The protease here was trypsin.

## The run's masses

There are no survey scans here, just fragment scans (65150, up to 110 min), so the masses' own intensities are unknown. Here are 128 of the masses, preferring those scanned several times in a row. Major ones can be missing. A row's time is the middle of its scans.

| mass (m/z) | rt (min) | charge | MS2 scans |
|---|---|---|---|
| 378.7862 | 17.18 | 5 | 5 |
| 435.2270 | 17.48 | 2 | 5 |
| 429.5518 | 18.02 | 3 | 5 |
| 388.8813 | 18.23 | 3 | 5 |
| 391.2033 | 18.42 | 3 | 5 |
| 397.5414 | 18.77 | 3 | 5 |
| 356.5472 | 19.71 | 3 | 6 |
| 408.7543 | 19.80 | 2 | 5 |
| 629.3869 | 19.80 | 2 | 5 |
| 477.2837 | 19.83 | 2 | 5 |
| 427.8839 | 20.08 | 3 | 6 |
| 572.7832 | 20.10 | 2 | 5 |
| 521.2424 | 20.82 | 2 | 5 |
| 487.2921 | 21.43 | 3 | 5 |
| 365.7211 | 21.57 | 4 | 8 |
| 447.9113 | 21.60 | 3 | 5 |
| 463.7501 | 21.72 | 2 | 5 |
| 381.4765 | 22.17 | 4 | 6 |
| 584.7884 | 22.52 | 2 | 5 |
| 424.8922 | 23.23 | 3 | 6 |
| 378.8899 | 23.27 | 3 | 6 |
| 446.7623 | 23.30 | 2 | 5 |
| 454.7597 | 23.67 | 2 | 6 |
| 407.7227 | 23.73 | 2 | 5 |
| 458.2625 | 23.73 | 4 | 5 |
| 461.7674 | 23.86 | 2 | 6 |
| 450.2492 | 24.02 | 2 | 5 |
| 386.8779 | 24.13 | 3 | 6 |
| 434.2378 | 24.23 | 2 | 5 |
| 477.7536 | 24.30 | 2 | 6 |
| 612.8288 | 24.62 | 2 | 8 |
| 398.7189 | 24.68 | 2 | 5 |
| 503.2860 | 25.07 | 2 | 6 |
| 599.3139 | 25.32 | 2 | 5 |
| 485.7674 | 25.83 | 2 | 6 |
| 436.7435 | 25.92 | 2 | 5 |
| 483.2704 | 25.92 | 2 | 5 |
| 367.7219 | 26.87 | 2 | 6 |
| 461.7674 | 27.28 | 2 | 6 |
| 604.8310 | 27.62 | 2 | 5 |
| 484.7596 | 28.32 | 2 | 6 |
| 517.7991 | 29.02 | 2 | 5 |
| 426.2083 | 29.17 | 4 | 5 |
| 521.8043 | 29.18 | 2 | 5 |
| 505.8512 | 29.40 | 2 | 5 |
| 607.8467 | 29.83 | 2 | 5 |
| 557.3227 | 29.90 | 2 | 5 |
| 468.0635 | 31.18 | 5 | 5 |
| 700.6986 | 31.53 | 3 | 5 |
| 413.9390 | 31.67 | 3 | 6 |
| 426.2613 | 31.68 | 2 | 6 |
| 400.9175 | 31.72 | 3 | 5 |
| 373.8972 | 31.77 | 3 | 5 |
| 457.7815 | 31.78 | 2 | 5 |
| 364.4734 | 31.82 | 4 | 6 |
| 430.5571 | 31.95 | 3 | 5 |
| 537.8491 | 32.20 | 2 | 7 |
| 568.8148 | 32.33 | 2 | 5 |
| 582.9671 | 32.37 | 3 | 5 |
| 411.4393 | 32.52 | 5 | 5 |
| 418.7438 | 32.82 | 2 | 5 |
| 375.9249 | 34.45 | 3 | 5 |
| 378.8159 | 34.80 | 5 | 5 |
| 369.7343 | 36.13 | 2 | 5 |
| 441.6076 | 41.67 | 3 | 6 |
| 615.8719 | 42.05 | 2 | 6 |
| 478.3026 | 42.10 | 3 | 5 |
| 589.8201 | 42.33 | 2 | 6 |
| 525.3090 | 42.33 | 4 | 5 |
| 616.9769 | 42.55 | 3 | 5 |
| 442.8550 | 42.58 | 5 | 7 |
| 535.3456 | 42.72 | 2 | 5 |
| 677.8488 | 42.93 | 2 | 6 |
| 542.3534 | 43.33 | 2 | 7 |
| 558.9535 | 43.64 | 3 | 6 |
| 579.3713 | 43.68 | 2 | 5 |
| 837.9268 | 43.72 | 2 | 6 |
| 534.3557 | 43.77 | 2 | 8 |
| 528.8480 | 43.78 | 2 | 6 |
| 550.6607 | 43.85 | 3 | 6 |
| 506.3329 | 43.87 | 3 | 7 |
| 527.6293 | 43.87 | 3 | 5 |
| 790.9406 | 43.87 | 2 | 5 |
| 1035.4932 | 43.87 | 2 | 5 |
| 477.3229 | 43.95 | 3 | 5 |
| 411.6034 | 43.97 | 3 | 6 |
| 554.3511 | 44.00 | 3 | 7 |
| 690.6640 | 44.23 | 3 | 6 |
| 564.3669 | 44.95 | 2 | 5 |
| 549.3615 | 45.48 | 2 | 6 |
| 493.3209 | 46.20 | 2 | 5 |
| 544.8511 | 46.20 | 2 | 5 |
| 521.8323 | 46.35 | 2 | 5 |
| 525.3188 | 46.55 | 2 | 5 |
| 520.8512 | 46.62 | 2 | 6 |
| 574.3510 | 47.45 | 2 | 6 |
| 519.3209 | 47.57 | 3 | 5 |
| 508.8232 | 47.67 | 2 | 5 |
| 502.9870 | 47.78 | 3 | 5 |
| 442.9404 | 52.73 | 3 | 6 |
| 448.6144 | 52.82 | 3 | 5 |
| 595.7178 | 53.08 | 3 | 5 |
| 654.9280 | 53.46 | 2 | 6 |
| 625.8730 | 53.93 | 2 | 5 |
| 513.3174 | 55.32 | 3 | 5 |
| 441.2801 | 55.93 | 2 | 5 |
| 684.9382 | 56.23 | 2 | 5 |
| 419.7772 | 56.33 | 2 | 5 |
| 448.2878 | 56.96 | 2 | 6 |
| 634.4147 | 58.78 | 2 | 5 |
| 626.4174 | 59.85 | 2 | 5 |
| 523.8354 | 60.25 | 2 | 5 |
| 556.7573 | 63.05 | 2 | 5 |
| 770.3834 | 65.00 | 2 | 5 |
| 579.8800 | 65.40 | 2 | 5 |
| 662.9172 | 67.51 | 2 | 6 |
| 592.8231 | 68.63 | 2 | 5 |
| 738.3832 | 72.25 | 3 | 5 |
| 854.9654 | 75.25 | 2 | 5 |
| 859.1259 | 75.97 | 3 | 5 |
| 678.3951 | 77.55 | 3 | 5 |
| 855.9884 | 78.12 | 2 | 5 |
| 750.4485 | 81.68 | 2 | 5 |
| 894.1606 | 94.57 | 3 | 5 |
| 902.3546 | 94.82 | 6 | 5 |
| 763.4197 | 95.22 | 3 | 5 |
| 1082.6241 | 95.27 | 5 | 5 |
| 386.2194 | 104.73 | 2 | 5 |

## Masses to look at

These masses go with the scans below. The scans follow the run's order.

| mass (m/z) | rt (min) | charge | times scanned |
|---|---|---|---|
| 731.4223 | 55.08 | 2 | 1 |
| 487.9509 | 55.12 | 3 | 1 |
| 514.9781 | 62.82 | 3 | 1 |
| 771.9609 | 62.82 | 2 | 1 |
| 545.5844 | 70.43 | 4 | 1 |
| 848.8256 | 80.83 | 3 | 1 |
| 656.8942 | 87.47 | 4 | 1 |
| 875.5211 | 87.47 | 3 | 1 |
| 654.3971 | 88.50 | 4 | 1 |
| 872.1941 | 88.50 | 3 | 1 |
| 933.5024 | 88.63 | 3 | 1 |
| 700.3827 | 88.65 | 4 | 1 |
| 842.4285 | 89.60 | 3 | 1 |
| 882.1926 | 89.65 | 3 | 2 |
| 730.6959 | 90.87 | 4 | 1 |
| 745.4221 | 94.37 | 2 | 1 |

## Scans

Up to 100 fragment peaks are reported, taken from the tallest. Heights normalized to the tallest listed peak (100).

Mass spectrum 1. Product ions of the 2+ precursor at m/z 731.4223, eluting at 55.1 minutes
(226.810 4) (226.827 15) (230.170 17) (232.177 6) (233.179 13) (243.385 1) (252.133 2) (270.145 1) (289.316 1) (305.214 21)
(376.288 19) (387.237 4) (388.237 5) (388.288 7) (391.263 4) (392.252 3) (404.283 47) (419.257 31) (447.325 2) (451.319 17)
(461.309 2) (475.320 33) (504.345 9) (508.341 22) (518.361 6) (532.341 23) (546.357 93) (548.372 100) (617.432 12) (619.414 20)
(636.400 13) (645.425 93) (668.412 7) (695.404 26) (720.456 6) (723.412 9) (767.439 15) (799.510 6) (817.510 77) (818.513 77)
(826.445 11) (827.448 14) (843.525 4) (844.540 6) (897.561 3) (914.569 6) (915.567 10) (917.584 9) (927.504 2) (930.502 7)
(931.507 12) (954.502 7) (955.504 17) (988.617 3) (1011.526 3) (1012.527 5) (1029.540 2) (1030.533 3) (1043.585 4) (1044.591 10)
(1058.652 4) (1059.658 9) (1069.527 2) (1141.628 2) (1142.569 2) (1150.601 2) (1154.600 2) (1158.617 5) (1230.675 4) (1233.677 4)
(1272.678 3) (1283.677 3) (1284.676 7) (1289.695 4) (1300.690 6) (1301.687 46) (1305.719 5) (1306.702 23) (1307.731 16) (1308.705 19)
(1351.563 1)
Peptide call: [+304.2071]-NLYMQGK[+304.2071]
Confidence in the match: 99%
Close rivals: none in contention
Assigned peaks: 305.214 -> cleaved tag, 391.263 -> a1, 419.257 -> b1, 451.319 -> y1, 504.345 -> a2, 508.341 -> y2, 532.341 -> b2, 636.400 -> y3, 695.404 -> b3, 767.439 -> y4, 826.445 -> b4, 930.502 -> y5, 954.502 -> b5, 1011.526 -> b6, 1043.585 -> y6
Looks chimeric with: [+304.2071]-VAAVPTAPK[+304.2071] [z=2] - 475.320 -> b2, 546.357 -> b3, 548.372 -> y2, 619.414 -> y3, 645.425 -> b4, 720.456 -> y4, 817.510 -> y5, 843.525 -> b6, 1058.652 -> y8

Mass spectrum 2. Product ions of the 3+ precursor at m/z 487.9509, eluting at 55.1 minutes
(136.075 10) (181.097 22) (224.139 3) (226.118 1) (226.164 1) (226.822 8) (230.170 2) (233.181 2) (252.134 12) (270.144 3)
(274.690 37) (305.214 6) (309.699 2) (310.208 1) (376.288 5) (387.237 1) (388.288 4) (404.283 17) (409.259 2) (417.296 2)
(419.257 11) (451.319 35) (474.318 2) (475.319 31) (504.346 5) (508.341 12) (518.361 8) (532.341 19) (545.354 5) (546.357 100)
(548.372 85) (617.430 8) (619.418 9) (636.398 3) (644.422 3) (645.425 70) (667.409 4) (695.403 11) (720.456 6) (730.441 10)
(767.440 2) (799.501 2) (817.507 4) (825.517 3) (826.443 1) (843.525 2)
The same neutral mass as scan 1, in a different charge state and at about the same time. The peaks in common include scan 1's b1, b2, b3, b4, y1, y2, y3 and y4.
Peptide call: [+304.2071]-NLYMQGK[+304.2071]
Confidence in the match: 99%
Close rivals: none in contention
Assigned peaks: 136.075 -> Y immonium, 226.164 -> y1++, 305.214 -> cleaved tag, 419.257 -> b1, 451.319 -> y1, 504.346 -> a2, 508.341 -> y2, 532.341 -> b2, 636.398 -> y3, 667.409 -> a3, 695.403 -> b3, 767.440 -> y4, 826.443 -> b4
Looks chimeric with: [+304.2071]-VAAVPTAPK[+304.2071] [z=3] - 475.319 -> b2, 546.357 -> b3, 548.372 -> y2, 645.425 -> b4, 720.456 -> y4, 817.507 -> y5, 843.525 -> b6

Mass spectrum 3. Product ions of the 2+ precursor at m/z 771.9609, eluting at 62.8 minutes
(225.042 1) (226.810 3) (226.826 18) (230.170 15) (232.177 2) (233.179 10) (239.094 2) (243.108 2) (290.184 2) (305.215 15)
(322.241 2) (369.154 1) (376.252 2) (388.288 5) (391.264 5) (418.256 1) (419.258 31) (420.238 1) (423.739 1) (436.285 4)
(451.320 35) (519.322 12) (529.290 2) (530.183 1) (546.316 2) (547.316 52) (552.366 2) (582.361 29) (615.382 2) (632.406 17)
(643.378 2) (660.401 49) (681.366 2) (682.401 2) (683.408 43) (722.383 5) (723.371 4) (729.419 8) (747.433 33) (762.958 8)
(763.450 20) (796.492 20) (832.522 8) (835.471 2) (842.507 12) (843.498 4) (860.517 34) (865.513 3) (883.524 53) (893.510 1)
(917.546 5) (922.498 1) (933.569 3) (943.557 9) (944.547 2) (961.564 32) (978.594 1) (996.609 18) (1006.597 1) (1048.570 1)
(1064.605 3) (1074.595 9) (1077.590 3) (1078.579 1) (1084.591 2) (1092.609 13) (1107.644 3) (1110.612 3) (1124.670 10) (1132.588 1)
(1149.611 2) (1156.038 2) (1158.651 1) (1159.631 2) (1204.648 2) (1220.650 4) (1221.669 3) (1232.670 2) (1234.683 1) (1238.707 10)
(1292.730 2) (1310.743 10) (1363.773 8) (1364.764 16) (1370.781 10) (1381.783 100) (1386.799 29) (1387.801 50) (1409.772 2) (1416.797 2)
Peptide call: [+304.2071]-NQISLTMK[+304.2071]
Confidence in the match: 99%
Close rivals: none in contention
Assigned peaks: 305.215 -> cleaved tag, 391.264 -> a1, 419.258 -> b1, 451.320 -> y1, 519.322 -> a2, 547.316 -> b2, 582.361 -> y2, 632.406 -> a3, 643.378 -> b3-NH3, 660.401 -> b3, 683.408 -> y3, 729.419 -> b4-H2O, 747.433 -> b4, 762.958 -> precursor-H2O++, 763.450 -> precursor-NH3++, 796.492 -> y4, 832.522 -> a5, 842.507 -> b5-H2O, 843.498 -> b5-NH3, 860.517 -> b5, 865.513 -> y5-H2O, 883.524 -> y5, 933.569 -> a6, 943.557 -> b6-H2O, 944.547 -> b6-NH3, 961.564 -> b6, 978.594 -> y6-H2O, 996.609 -> y6, 1064.605 -> a7, 1074.595 -> b7-H2O, 1092.609 -> b7, 1107.644 -> y7-NH3, 1124.670 -> y7

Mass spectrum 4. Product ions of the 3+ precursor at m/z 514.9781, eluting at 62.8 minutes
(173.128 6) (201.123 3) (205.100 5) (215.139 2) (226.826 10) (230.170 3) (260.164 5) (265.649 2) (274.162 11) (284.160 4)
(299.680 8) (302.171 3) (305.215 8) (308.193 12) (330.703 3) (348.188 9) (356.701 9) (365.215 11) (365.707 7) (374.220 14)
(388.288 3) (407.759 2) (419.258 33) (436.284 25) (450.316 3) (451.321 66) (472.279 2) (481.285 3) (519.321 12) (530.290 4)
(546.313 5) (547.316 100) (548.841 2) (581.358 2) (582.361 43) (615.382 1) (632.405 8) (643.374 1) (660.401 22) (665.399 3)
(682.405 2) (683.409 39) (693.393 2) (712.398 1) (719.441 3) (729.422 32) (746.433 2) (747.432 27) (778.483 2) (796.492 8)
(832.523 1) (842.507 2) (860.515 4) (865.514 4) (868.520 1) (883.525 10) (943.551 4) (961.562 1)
The same neutral mass as scan 3, in a different charge state and at about the same time. Recurring here: that scan's b4, b5, b6, y1, y2, y3, y4 and y5.
Peptide call: [+304.2071]-NQISLTMK[+304.2071]
Confidence in the match: 99%
Close rivals: none in contention
Assigned peaks: 173.128 -> IS-CO internal, 201.123 -> IS internal, 215.139 -> LT internal, 284.160 -> SLT-H2O internal, 302.171 -> SLT internal, 305.215 -> cleaved tag, 419.258 -> b1, 451.321 -> y1, 519.321 -> a2, 530.290 -> b2-NH3, 547.316 -> b2, 582.361 -> y2, 632.405 -> a3, 643.374 -> b3-NH3, 660.401 -> b3, 665.399 -> y3-H2O, 683.409 -> y3, 719.441 -> a4, 729.422 -> b4-H2O, 747.432 -> b4, 778.483 -> y4-H2O, 796.492 -> y4, 832.523 -> a5, 842.507 -> b5-H2O, 860.515 -> b5, 865.514 -> y5-H2O, 883.525 -> y5, 943.551 -> b6-H2O, 961.562 -> b6

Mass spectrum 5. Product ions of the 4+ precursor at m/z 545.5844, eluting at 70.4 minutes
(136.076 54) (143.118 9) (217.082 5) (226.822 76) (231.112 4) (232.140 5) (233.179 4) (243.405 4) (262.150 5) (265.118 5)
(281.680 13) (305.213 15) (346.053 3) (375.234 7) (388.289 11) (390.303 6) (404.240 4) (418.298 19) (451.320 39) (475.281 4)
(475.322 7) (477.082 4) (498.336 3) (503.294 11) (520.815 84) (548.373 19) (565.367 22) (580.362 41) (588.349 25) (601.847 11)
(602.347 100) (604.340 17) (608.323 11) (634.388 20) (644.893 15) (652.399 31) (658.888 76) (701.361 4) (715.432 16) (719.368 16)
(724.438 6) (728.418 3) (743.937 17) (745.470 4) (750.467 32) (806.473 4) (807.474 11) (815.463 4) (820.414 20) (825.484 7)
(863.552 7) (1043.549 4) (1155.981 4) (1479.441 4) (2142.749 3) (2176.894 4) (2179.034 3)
Peptide call: [+304.2071]-STDK[+304.2071]YLIGLEK[+304.2071]
Confidence in the match: 99%
Close rivals: none in contention
Assigned peaks: 136.076 -> Y immonium, 217.082 -> TD internal, 281.680 -> y2-H2O++, 305.213 -> cleaved tag, 451.320 -> y1, 475.281 -> b2-H2O, 520.815 -> b4++, 580.362 -> y2, 602.347 -> b5++, 608.323 -> b3, 658.888 -> b6++, 715.432 -> b7++, 743.937 -> b8++, 750.467 -> y4, 863.552 -> y5

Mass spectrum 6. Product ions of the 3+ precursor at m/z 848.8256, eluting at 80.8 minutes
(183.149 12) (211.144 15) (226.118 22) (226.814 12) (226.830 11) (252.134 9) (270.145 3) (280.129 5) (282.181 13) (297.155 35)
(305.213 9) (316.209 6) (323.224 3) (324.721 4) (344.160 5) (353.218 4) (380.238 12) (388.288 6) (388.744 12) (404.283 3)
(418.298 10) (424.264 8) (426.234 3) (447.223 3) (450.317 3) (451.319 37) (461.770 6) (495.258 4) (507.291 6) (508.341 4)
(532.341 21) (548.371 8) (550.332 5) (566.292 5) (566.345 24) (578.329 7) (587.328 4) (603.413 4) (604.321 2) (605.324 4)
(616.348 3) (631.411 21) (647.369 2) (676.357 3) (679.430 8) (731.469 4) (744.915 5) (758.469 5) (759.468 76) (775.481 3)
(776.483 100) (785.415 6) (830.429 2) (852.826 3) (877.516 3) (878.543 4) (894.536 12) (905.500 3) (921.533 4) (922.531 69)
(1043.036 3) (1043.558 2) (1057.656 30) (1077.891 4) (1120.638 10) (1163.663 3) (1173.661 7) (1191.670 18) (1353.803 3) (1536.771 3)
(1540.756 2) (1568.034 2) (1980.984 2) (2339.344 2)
Peptide call: [+304.2071]-LNVQYPTAPQAPLAPLDK[+304.2071]
Confidence in the match: 99%
Close rivals: none in contention
Assigned peaks: 183.149 -> PL-CO internal, 211.144 -> PL internal, 226.118 -> PQ internal, 252.134 -> PTA-H2O internal, 270.145 -> PTA internal, 282.181 -> APL internal, 297.155 -> APQ internal, 305.213 -> cleaved tag, 353.218 -> APLA internal, 388.744 -> y4++, 418.298 -> b1, 424.264 -> y5++, 451.319 -> y1, 495.258 -> PTAPQ internal, 507.291 -> PQAPL internal, 532.341 -> b2, 566.292 -> PTAPQA internal, 566.345 -> y2, 578.329 -> PQAPLA internal, 603.413 -> a3, 631.411 -> b3, 679.430 -> y3, 731.469 -> a4, 758.469 -> y4-H2O, 759.468 -> b4, 776.483 -> y4, 894.536 -> a5, 905.500 -> b5-NH3, 922.531 -> b5, 1057.656 -> y7, 1120.638 -> b7, 1173.661 -> b8-H2O, 1191.670 -> b8, 1353.803 -> y10

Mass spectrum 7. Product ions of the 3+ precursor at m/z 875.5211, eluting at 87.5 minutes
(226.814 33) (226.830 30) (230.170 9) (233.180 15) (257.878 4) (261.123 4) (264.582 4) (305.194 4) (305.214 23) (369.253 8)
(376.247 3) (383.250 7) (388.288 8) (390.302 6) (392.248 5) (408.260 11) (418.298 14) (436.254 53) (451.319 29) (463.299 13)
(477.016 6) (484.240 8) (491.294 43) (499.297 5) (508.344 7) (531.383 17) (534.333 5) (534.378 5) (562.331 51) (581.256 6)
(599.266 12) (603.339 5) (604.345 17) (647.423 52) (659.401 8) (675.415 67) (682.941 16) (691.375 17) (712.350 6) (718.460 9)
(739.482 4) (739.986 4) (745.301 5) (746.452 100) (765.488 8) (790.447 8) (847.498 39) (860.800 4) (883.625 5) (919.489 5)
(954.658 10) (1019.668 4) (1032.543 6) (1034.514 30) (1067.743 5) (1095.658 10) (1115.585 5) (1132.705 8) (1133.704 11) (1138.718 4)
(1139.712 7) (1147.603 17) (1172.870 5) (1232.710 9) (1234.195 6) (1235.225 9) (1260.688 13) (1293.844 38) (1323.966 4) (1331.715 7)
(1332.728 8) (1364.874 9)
Peptide call: [+304.2071]-MPASLDDLLAPELAK[+304.2071]K[+304.2071]
Confidence in the match: 99%
Close rivals: none in contention
Assigned peaks: 305.214 -> cleaved tag, 408.260 -> a1, 436.254 -> b1, 451.319 -> y1, 484.240 -> PASLD internal, 534.378 -> y4++, 599.266 -> PASLDD internal, 604.345 -> b3, 647.423 -> y6++, 682.941 -> y7++, 691.375 -> b4, 739.482 -> y8++, 739.986 -> y8++ isotope, 883.625 -> y2, 919.489 -> b6, 954.658 -> y3, 1034.514 -> b7, 1067.743 -> y4, 1147.603 -> b8, 1260.688 -> b9, 1293.844 -> y6, 1331.715 -> b10, 1332.728 -> b10 isotope, 1364.874 -> y7

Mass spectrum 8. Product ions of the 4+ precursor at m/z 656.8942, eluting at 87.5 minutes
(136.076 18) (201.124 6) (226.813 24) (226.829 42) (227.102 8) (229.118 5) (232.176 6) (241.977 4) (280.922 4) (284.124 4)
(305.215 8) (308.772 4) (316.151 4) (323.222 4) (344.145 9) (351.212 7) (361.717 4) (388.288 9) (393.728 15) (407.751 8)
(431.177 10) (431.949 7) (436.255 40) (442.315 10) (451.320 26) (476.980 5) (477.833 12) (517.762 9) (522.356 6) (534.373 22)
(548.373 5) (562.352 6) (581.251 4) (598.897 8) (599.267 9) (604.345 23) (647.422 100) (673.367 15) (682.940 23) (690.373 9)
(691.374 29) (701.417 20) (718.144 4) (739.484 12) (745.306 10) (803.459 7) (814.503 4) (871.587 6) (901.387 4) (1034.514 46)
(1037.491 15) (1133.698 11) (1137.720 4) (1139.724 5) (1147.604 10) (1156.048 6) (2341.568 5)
Same neutral mass as scan 7, at another charge and at about the same time. Shared peaks include that scan's b4, b7, b8, y1, y4++, y6++, y7++ and y8++.
Peptide call: [+304.2071]-MPASLDDLLAPELAK[+304.2071]K[+304.2071]
Confidence in the match: 99%
Close rivals: none in contention
Assigned peaks: 201.124 -> SL internal, 227.102 -> PE internal, 229.118 -> LD internal, 305.215 -> cleaved tag, 316.151 -> SLD internal, 344.145 -> LDD internal, 431.177 -> SLDD internal, 431.949 -> y6+++, 436.255 -> b1, 442.315 -> y2++, 451.320 -> y1, 477.833 -> y3++, 534.373 -> y4++, 598.897 -> y5++, 599.267 -> PASLDD internal, 604.345 -> b3, 647.422 -> y6++, 673.367 -> b4-H2O, 682.940 -> y7++, 691.374 -> b4, 739.484 -> y8++, 1034.514 -> b7, 1147.604 -> b8

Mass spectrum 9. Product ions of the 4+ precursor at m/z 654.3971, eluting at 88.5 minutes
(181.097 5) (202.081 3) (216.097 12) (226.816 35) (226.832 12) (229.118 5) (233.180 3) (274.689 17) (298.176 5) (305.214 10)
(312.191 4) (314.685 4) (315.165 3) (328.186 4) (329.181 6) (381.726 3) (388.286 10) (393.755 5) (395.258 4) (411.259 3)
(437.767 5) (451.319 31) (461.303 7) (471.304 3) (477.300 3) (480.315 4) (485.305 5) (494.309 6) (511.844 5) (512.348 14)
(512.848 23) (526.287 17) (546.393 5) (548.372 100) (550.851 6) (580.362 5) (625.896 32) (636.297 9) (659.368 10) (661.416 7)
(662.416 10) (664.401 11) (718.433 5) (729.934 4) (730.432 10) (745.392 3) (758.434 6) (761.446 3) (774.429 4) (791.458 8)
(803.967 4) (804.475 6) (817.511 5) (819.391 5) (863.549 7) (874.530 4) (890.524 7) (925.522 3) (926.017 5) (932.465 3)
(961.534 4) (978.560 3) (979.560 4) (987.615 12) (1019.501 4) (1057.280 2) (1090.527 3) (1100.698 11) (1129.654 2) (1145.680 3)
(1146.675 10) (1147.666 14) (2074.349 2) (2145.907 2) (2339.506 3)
Peptide call: LK[+304.2071]DGVGLLPTVLDVVENPK[+304.2071]
Confidence in the match: 99%
Close rivals: none in contention
Assigned peaks: 274.689 -> y2++, 298.176 -> PTV internal, 305.214 -> cleaved tag, 312.191 -> LPT internal, 328.186 -> VLD internal, 411.259 -> LPTV internal, 437.767 -> b6++, 451.319 -> y1, 485.305 -> b7-H2O++, 494.309 -> b7++, 526.287 -> PTVLD internal, 546.393 -> b2, 548.372 -> y2, 550.851 -> b8++, 661.416 -> b3, 662.416 -> y3, 718.433 -> b4, 774.429 -> y4-NH3, 791.458 -> y4, 817.511 -> b5, 874.530 -> b6, 890.524 -> y5, 987.615 -> b7, 1100.698 -> b8

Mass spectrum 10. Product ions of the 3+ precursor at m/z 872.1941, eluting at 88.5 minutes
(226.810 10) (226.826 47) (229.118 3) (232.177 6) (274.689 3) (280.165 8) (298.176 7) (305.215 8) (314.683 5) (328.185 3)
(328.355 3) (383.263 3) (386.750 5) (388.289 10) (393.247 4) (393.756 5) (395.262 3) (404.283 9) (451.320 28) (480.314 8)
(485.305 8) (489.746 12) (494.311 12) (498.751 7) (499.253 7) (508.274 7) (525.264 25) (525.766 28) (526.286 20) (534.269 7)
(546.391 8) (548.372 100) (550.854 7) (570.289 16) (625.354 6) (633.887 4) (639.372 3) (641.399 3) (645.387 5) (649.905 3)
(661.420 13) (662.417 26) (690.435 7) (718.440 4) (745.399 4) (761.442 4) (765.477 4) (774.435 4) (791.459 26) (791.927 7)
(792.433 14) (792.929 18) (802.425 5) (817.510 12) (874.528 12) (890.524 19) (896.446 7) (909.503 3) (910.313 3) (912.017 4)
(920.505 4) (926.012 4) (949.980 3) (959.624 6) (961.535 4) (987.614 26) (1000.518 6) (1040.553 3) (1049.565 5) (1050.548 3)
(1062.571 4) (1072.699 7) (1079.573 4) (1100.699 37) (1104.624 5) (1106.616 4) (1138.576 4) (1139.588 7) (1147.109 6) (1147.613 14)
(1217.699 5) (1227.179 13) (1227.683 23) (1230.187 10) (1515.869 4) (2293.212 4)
Same neutral mass as scan 9, in a different charge state and at about the same time. The peaks in common include scan 9's b8, b8++, y1, y2, y2++, y3, y4 and y5.
Peptide call: LK[+304.2071]DGVGLLPTVLDVVENPK[+304.2071]
Confidence in the match: 99%
Close rivals: none in contention
Assigned peaks: 229.118 -> LD internal, 274.689 -> y2++, 280.165 -> PTV-H2O internal, 298.176 -> PTV internal, 305.215 -> cleaved tag, 328.185 -> VLD internal, 383.263 -> VGLL internal, 451.320 -> y1, 485.305 -> b7-H2O++, 494.311 -> b7++, 526.286 -> PTVLD internal, 546.391 -> b2, 548.372 -> y2, 550.854 -> b8++, 625.354 -> PTVLDV internal, 645.387 -> y3-NH3, 649.905 -> b10++, 661.420 -> b3, 662.417 -> y3, 690.435 -> b11-H2O++, 718.440 -> b4, 774.435 -> y4-NH3, 791.459 -> y4, 817.510 -> b5, 874.528 -> b6, 890.524 -> y5, 959.624 -> a7, 987.614 -> b7, 1072.699 -> a8, 1100.699 -> b8, 1104.624 -> y7, 1217.699 -> y8

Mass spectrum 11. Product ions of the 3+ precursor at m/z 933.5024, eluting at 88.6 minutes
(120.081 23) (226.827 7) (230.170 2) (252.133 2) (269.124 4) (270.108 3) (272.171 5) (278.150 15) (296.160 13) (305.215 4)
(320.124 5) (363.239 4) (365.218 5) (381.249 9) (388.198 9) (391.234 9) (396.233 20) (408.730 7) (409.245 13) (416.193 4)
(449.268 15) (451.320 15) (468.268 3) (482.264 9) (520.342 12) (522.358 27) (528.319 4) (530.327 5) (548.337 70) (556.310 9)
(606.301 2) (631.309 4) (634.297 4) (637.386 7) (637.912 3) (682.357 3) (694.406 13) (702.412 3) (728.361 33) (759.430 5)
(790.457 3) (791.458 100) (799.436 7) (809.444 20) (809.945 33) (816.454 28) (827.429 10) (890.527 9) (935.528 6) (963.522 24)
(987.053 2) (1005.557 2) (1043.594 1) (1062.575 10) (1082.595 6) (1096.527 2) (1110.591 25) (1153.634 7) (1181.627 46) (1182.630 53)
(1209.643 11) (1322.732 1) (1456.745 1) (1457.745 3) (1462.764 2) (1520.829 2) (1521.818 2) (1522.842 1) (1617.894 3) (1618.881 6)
Peptide call: [+304.2071]-GSVPGGGFFAPPTIFGDVPGDAK[+304.2071]
Confidence in the match: 99%
Close rivals: none in contention
Assigned peaks: 120.081 -> F immonium, 269.124 -> PGGG internal, 270.108 -> PGD internal, 278.150 -> PPT-H2O internal, 296.160 -> PPT internal, 305.215 -> cleaved tag, 320.124 -> FGD internal, 396.233 -> y5++, 409.245 -> PPTI internal, 416.193 -> PGGGF internal, 449.268 -> b2, 451.320 -> y1, 520.342 -> a3, 522.358 -> y2, 530.327 -> b3-H2O, 548.337 -> b3, 556.310 -> PPTIF internal, 631.309 -> PTIFGD internal, 637.386 -> y3, 694.406 -> y4, 702.412 -> b5, 759.430 -> b6, 791.458 -> y5, 809.444 -> y13++, 809.945 -> y13++ isotope, 816.454 -> b7, 890.527 -> y6, 935.528 -> a8, 963.522 -> b8, 1005.557 -> y7, 1062.575 -> y8, 1082.595 -> a9, 1110.591 -> b9, 1153.634 -> a10, 1181.627 -> b10, 1182.630 -> b10 isotope, 1209.643 -> y9, 1322.732 -> y10, 1520.829 -> y12, 1617.894 -> y13

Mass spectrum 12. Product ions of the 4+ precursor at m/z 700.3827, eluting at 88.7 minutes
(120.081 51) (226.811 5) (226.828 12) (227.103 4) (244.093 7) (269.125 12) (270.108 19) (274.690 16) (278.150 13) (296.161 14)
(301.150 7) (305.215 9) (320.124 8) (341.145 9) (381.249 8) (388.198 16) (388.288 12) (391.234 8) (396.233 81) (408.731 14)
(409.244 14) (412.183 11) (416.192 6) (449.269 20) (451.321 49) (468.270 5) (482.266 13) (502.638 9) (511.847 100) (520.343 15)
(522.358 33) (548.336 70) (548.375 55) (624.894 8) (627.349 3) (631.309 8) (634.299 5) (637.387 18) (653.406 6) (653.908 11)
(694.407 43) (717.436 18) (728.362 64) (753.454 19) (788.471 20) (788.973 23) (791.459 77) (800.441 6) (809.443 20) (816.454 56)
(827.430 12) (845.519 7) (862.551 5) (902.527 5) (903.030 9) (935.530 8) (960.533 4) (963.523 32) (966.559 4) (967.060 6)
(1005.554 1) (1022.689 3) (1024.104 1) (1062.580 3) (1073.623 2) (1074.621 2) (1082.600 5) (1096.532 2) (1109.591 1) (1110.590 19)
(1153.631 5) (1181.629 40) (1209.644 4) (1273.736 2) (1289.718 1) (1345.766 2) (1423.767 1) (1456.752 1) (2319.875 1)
Same neutral mass as scan 11, at another charge and at about the same time. The peaks in common include scan 11's y3, y4, y5, y5++, y7, y8, y9 and y13++.
Peptide call: [+304.2071]-GSVPGGGFFAPPTIFGDVPGDAK[+304.2071]
Confidence in the match: 99%
Close rivals: none in contention
Assigned peaks: 120.081 -> F immonium, 244.093 -> GDA internal, 269.125 -> PGGG internal, 270.108 -> PGD internal, 278.150 -> PPT-H2O internal, 296.161 -> PPT internal, 305.215 -> cleaved tag, 320.124 -> FGD internal, 341.145 -> PGDA internal, 396.233 -> y5++, 409.244 -> PPTI internal, 416.192 -> PGGGF internal, 449.269 -> b2, 451.321 -> y1, 520.343 -> a3, 522.358 -> y2, 548.336 -> b3, 631.309 -> PTIFGD internal, 637.387 -> y3, 694.407 -> y4, 791.459 -> y5, 800.441 -> y13-H2O++, 809.443 -> y13++, 816.454 -> b7, 935.530 -> a8, 963.523 -> b8, 1005.554 -> y7, 1062.580 -> y8, 1082.600 -> a9, 1110.590 -> b9, 1153.631 -> a10, 1181.629 -> b10, 1209.644 -> y9, 1423.767 -> y11

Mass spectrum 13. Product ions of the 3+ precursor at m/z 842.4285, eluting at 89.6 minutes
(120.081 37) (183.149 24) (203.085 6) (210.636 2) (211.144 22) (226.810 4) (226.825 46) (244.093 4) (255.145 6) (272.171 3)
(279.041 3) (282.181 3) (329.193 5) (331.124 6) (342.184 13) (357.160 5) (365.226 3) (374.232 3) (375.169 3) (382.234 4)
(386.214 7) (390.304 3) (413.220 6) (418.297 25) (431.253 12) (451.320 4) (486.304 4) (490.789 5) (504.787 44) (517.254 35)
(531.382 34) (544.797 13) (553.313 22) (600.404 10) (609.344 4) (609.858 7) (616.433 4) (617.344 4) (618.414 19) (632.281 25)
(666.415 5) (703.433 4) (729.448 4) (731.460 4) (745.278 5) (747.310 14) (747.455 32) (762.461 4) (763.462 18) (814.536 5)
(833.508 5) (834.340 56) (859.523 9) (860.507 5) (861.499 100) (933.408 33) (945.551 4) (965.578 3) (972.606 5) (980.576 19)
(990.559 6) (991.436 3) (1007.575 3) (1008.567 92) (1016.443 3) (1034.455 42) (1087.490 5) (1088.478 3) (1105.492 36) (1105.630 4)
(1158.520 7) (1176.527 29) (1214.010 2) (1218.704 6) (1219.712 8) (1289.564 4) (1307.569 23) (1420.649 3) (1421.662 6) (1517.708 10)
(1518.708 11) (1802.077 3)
Peptide call: [+304.2071]-LLSENFPIMAATVSDDMGGPR
Confidence in the match: 99%
Close rivals: none in contention
Assigned peaks: 120.081 -> F immonium, 183.149 -> PI-CO internal, 203.085 -> MA internal, 211.144 -> PI internal, 244.093 -> EN internal, 255.145 -> y2-NH3, 272.171 -> y2, 329.193 -> y3, 331.124 -> SEN internal, 342.184 -> PIM internal, 375.169 -> MAAT internal, 386.214 -> y4, 390.304 -> a1, 413.220 -> PIMA internal, 418.297 -> b1, 517.254 -> y5, 531.382 -> b2, 600.404 -> b3-H2O, 618.414 -> b3, 632.281 -> y6, 729.448 -> b4-H2O, 747.310 -> y7, 747.455 -> b4, 833.508 -> a5, 834.340 -> y8, 861.499 -> b5, 933.408 -> y9, 980.576 -> a6, 990.559 -> b6-H2O, 1008.567 -> b6, 1016.443 -> y10-H2O, 1034.455 -> y10, 1087.490 -> y11-H2O, 1105.492 -> y11, 1105.630 -> b7, 1158.520 -> y12-H2O, 1176.527 -> y12, 1218.704 -> b8, 1219.712 -> b8 isotope, 1289.564 -> y13-H2O, 1307.569 -> y13, 1420.649 -> y14, 1517.708 -> y15, 1518.708 -> y15 isotope

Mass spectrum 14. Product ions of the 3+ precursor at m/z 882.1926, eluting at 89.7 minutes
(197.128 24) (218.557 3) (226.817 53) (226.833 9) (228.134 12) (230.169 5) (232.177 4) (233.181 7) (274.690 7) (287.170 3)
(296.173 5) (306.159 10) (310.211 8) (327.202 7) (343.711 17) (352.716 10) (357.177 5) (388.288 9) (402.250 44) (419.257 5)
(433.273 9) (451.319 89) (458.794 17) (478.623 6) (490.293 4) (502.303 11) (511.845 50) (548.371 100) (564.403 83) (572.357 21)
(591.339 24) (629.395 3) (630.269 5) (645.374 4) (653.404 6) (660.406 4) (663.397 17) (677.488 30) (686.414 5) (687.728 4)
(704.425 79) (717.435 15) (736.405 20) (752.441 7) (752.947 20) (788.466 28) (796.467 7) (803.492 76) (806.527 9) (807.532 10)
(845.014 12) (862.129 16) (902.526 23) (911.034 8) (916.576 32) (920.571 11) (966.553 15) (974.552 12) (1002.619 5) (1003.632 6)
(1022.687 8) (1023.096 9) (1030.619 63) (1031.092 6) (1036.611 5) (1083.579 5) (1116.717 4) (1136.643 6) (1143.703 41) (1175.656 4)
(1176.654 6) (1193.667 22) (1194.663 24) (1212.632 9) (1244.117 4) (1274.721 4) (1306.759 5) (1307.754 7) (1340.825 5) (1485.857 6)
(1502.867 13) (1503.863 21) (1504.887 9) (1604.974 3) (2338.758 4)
Peptide call: [+304.2071]-QIASVLNISEQ[+0.9840]TVK[+304.2071]VHIR
Confidence in the match: 55%
Close rivals: none in contention
Assigned peaks: 327.202 -> VLN internal, 433.273 -> b1, 686.414 -> b4-H2O, 704.425 -> b4, 803.492 -> b5, 916.576 -> b6, 1002.619 -> a7, 1030.619 -> b7, 1143.703 -> b8

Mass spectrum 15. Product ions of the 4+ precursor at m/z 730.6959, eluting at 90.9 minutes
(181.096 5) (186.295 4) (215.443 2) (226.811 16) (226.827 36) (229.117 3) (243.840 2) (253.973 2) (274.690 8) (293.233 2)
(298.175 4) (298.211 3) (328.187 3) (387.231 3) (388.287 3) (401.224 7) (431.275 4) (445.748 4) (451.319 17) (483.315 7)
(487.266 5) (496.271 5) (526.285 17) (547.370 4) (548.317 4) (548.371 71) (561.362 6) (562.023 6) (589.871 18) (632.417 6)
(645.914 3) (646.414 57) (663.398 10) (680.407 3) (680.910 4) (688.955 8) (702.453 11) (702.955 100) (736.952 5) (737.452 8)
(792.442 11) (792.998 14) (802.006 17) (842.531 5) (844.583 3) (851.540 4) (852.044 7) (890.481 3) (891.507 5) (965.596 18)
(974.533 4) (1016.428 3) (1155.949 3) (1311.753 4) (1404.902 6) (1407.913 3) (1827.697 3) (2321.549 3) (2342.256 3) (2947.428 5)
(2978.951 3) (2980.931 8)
Against scan 10, the neutral mass is about 305.19 Da heavier. Recurring here: that scan's y1, y2 and y2++.
Peptide call: [+304.2071]-LK[+304.2071]DGVGLLPTVLDVVEN[+0.9840]PK[+304.2071]
Confidence in the match: 99%
Close rivals: none in contention
Assigned peaks: 229.117 -> LD internal, 274.690 -> y2++, 298.175 -> PTV internal, 328.187 -> VLD internal, 451.319 -> y1, 483.315 -> b3++, 526.285 -> PTVLD internal, 548.371 -> y2, 561.362 -> b5++, 589.871 -> b6++, 646.414 -> b7++, 663.398 -> y3, 702.955 -> b8++, 792.442 -> y4, 792.998 -> b10-H2O++, 802.006 -> b10++, 842.531 -> b11-H2O++, 851.540 -> b11++, 852.044 -> b11++ isotope, 891.507 -> y5, 965.596 -> b13++, 1404.902 -> b8

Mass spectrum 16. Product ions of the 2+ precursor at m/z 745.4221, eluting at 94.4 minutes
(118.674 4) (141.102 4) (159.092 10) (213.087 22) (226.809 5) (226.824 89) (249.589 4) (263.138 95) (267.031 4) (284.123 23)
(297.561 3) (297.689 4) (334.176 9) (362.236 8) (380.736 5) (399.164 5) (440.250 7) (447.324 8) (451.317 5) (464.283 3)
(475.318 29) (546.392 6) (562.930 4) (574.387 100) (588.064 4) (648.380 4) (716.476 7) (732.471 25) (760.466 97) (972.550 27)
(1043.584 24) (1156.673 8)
Peptide call: [+304.2071]-GIVWPDAIAPF
Confidence in the match: 99%
Close rivals: none in contention
Assigned peaks: 159.092 -> W immonium, 213.087 -> PD internal, 263.138 -> y2, 284.123 -> PDA internal, 334.176 -> y3, 362.236 -> b1, 399.164 -> WPD internal, 447.324 -> a2, 475.318 -> b2, 546.392 -> a3, 574.387 -> b3, 732.471 -> a4, 760.466 -> b4, 972.550 -> b6, 1043.584 -> b7, 1156.673 -> b8

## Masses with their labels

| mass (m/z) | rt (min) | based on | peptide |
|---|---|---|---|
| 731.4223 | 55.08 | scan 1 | [+304.2071]-NLYMQGK[+304.2071] |
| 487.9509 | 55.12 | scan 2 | [+304.2071]-NLYMQGK[+304.2071] |
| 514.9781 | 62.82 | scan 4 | [+304.2071]-NQISLTMK[+304.2071] |
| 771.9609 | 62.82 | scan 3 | [+304.2071]-NQISLTMK[+304.2071] |
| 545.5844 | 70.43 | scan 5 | [+304.2071]-STDK[+304.2071]YLIGLEK[+304.2071] |
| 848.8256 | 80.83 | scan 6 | [+304.2071]-LNVQYPTAPQAPLAPLDK[+304.2071] |
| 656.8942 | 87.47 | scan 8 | [+304.2071]-MPASLDDLLAPELAK[+304.2071]K[+304.2071] |
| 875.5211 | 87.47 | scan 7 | [+304.2071]-MPASLDDLLAPELAK[+304.2071]K[+304.2071] |
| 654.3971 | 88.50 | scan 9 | LK[+304.2071]DGVGLLPTVLDVVENPK[+304.2071] |
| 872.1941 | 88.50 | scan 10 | LK[+304.2071]DGVGLLPTVLDVVENPK[+304.2071] |
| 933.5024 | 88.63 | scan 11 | [+304.2071]-GSVPGGGFFAPPTIFGDVPGDAK[+304.2071] |
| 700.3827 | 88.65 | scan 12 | [+304.2071]-GSVPGGGFFAPPTIFGDVPGDAK[+304.2071] |
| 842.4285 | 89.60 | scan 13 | [+304.2071]-LLSENFPIMAATVSDDMGGPR |
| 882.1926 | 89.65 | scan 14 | [+304.2071]-QIASVLNISEQ[+0.9840]TVK[+304.2071]VHIR (uncertain) |
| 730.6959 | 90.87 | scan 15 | [+304.2071]-LK[+304.2071]DGVGLLPTVLDVVEN[+0.9840]PK[+304.2071] |
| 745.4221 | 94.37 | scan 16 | [+304.2071]-GIVWPDAIAPF |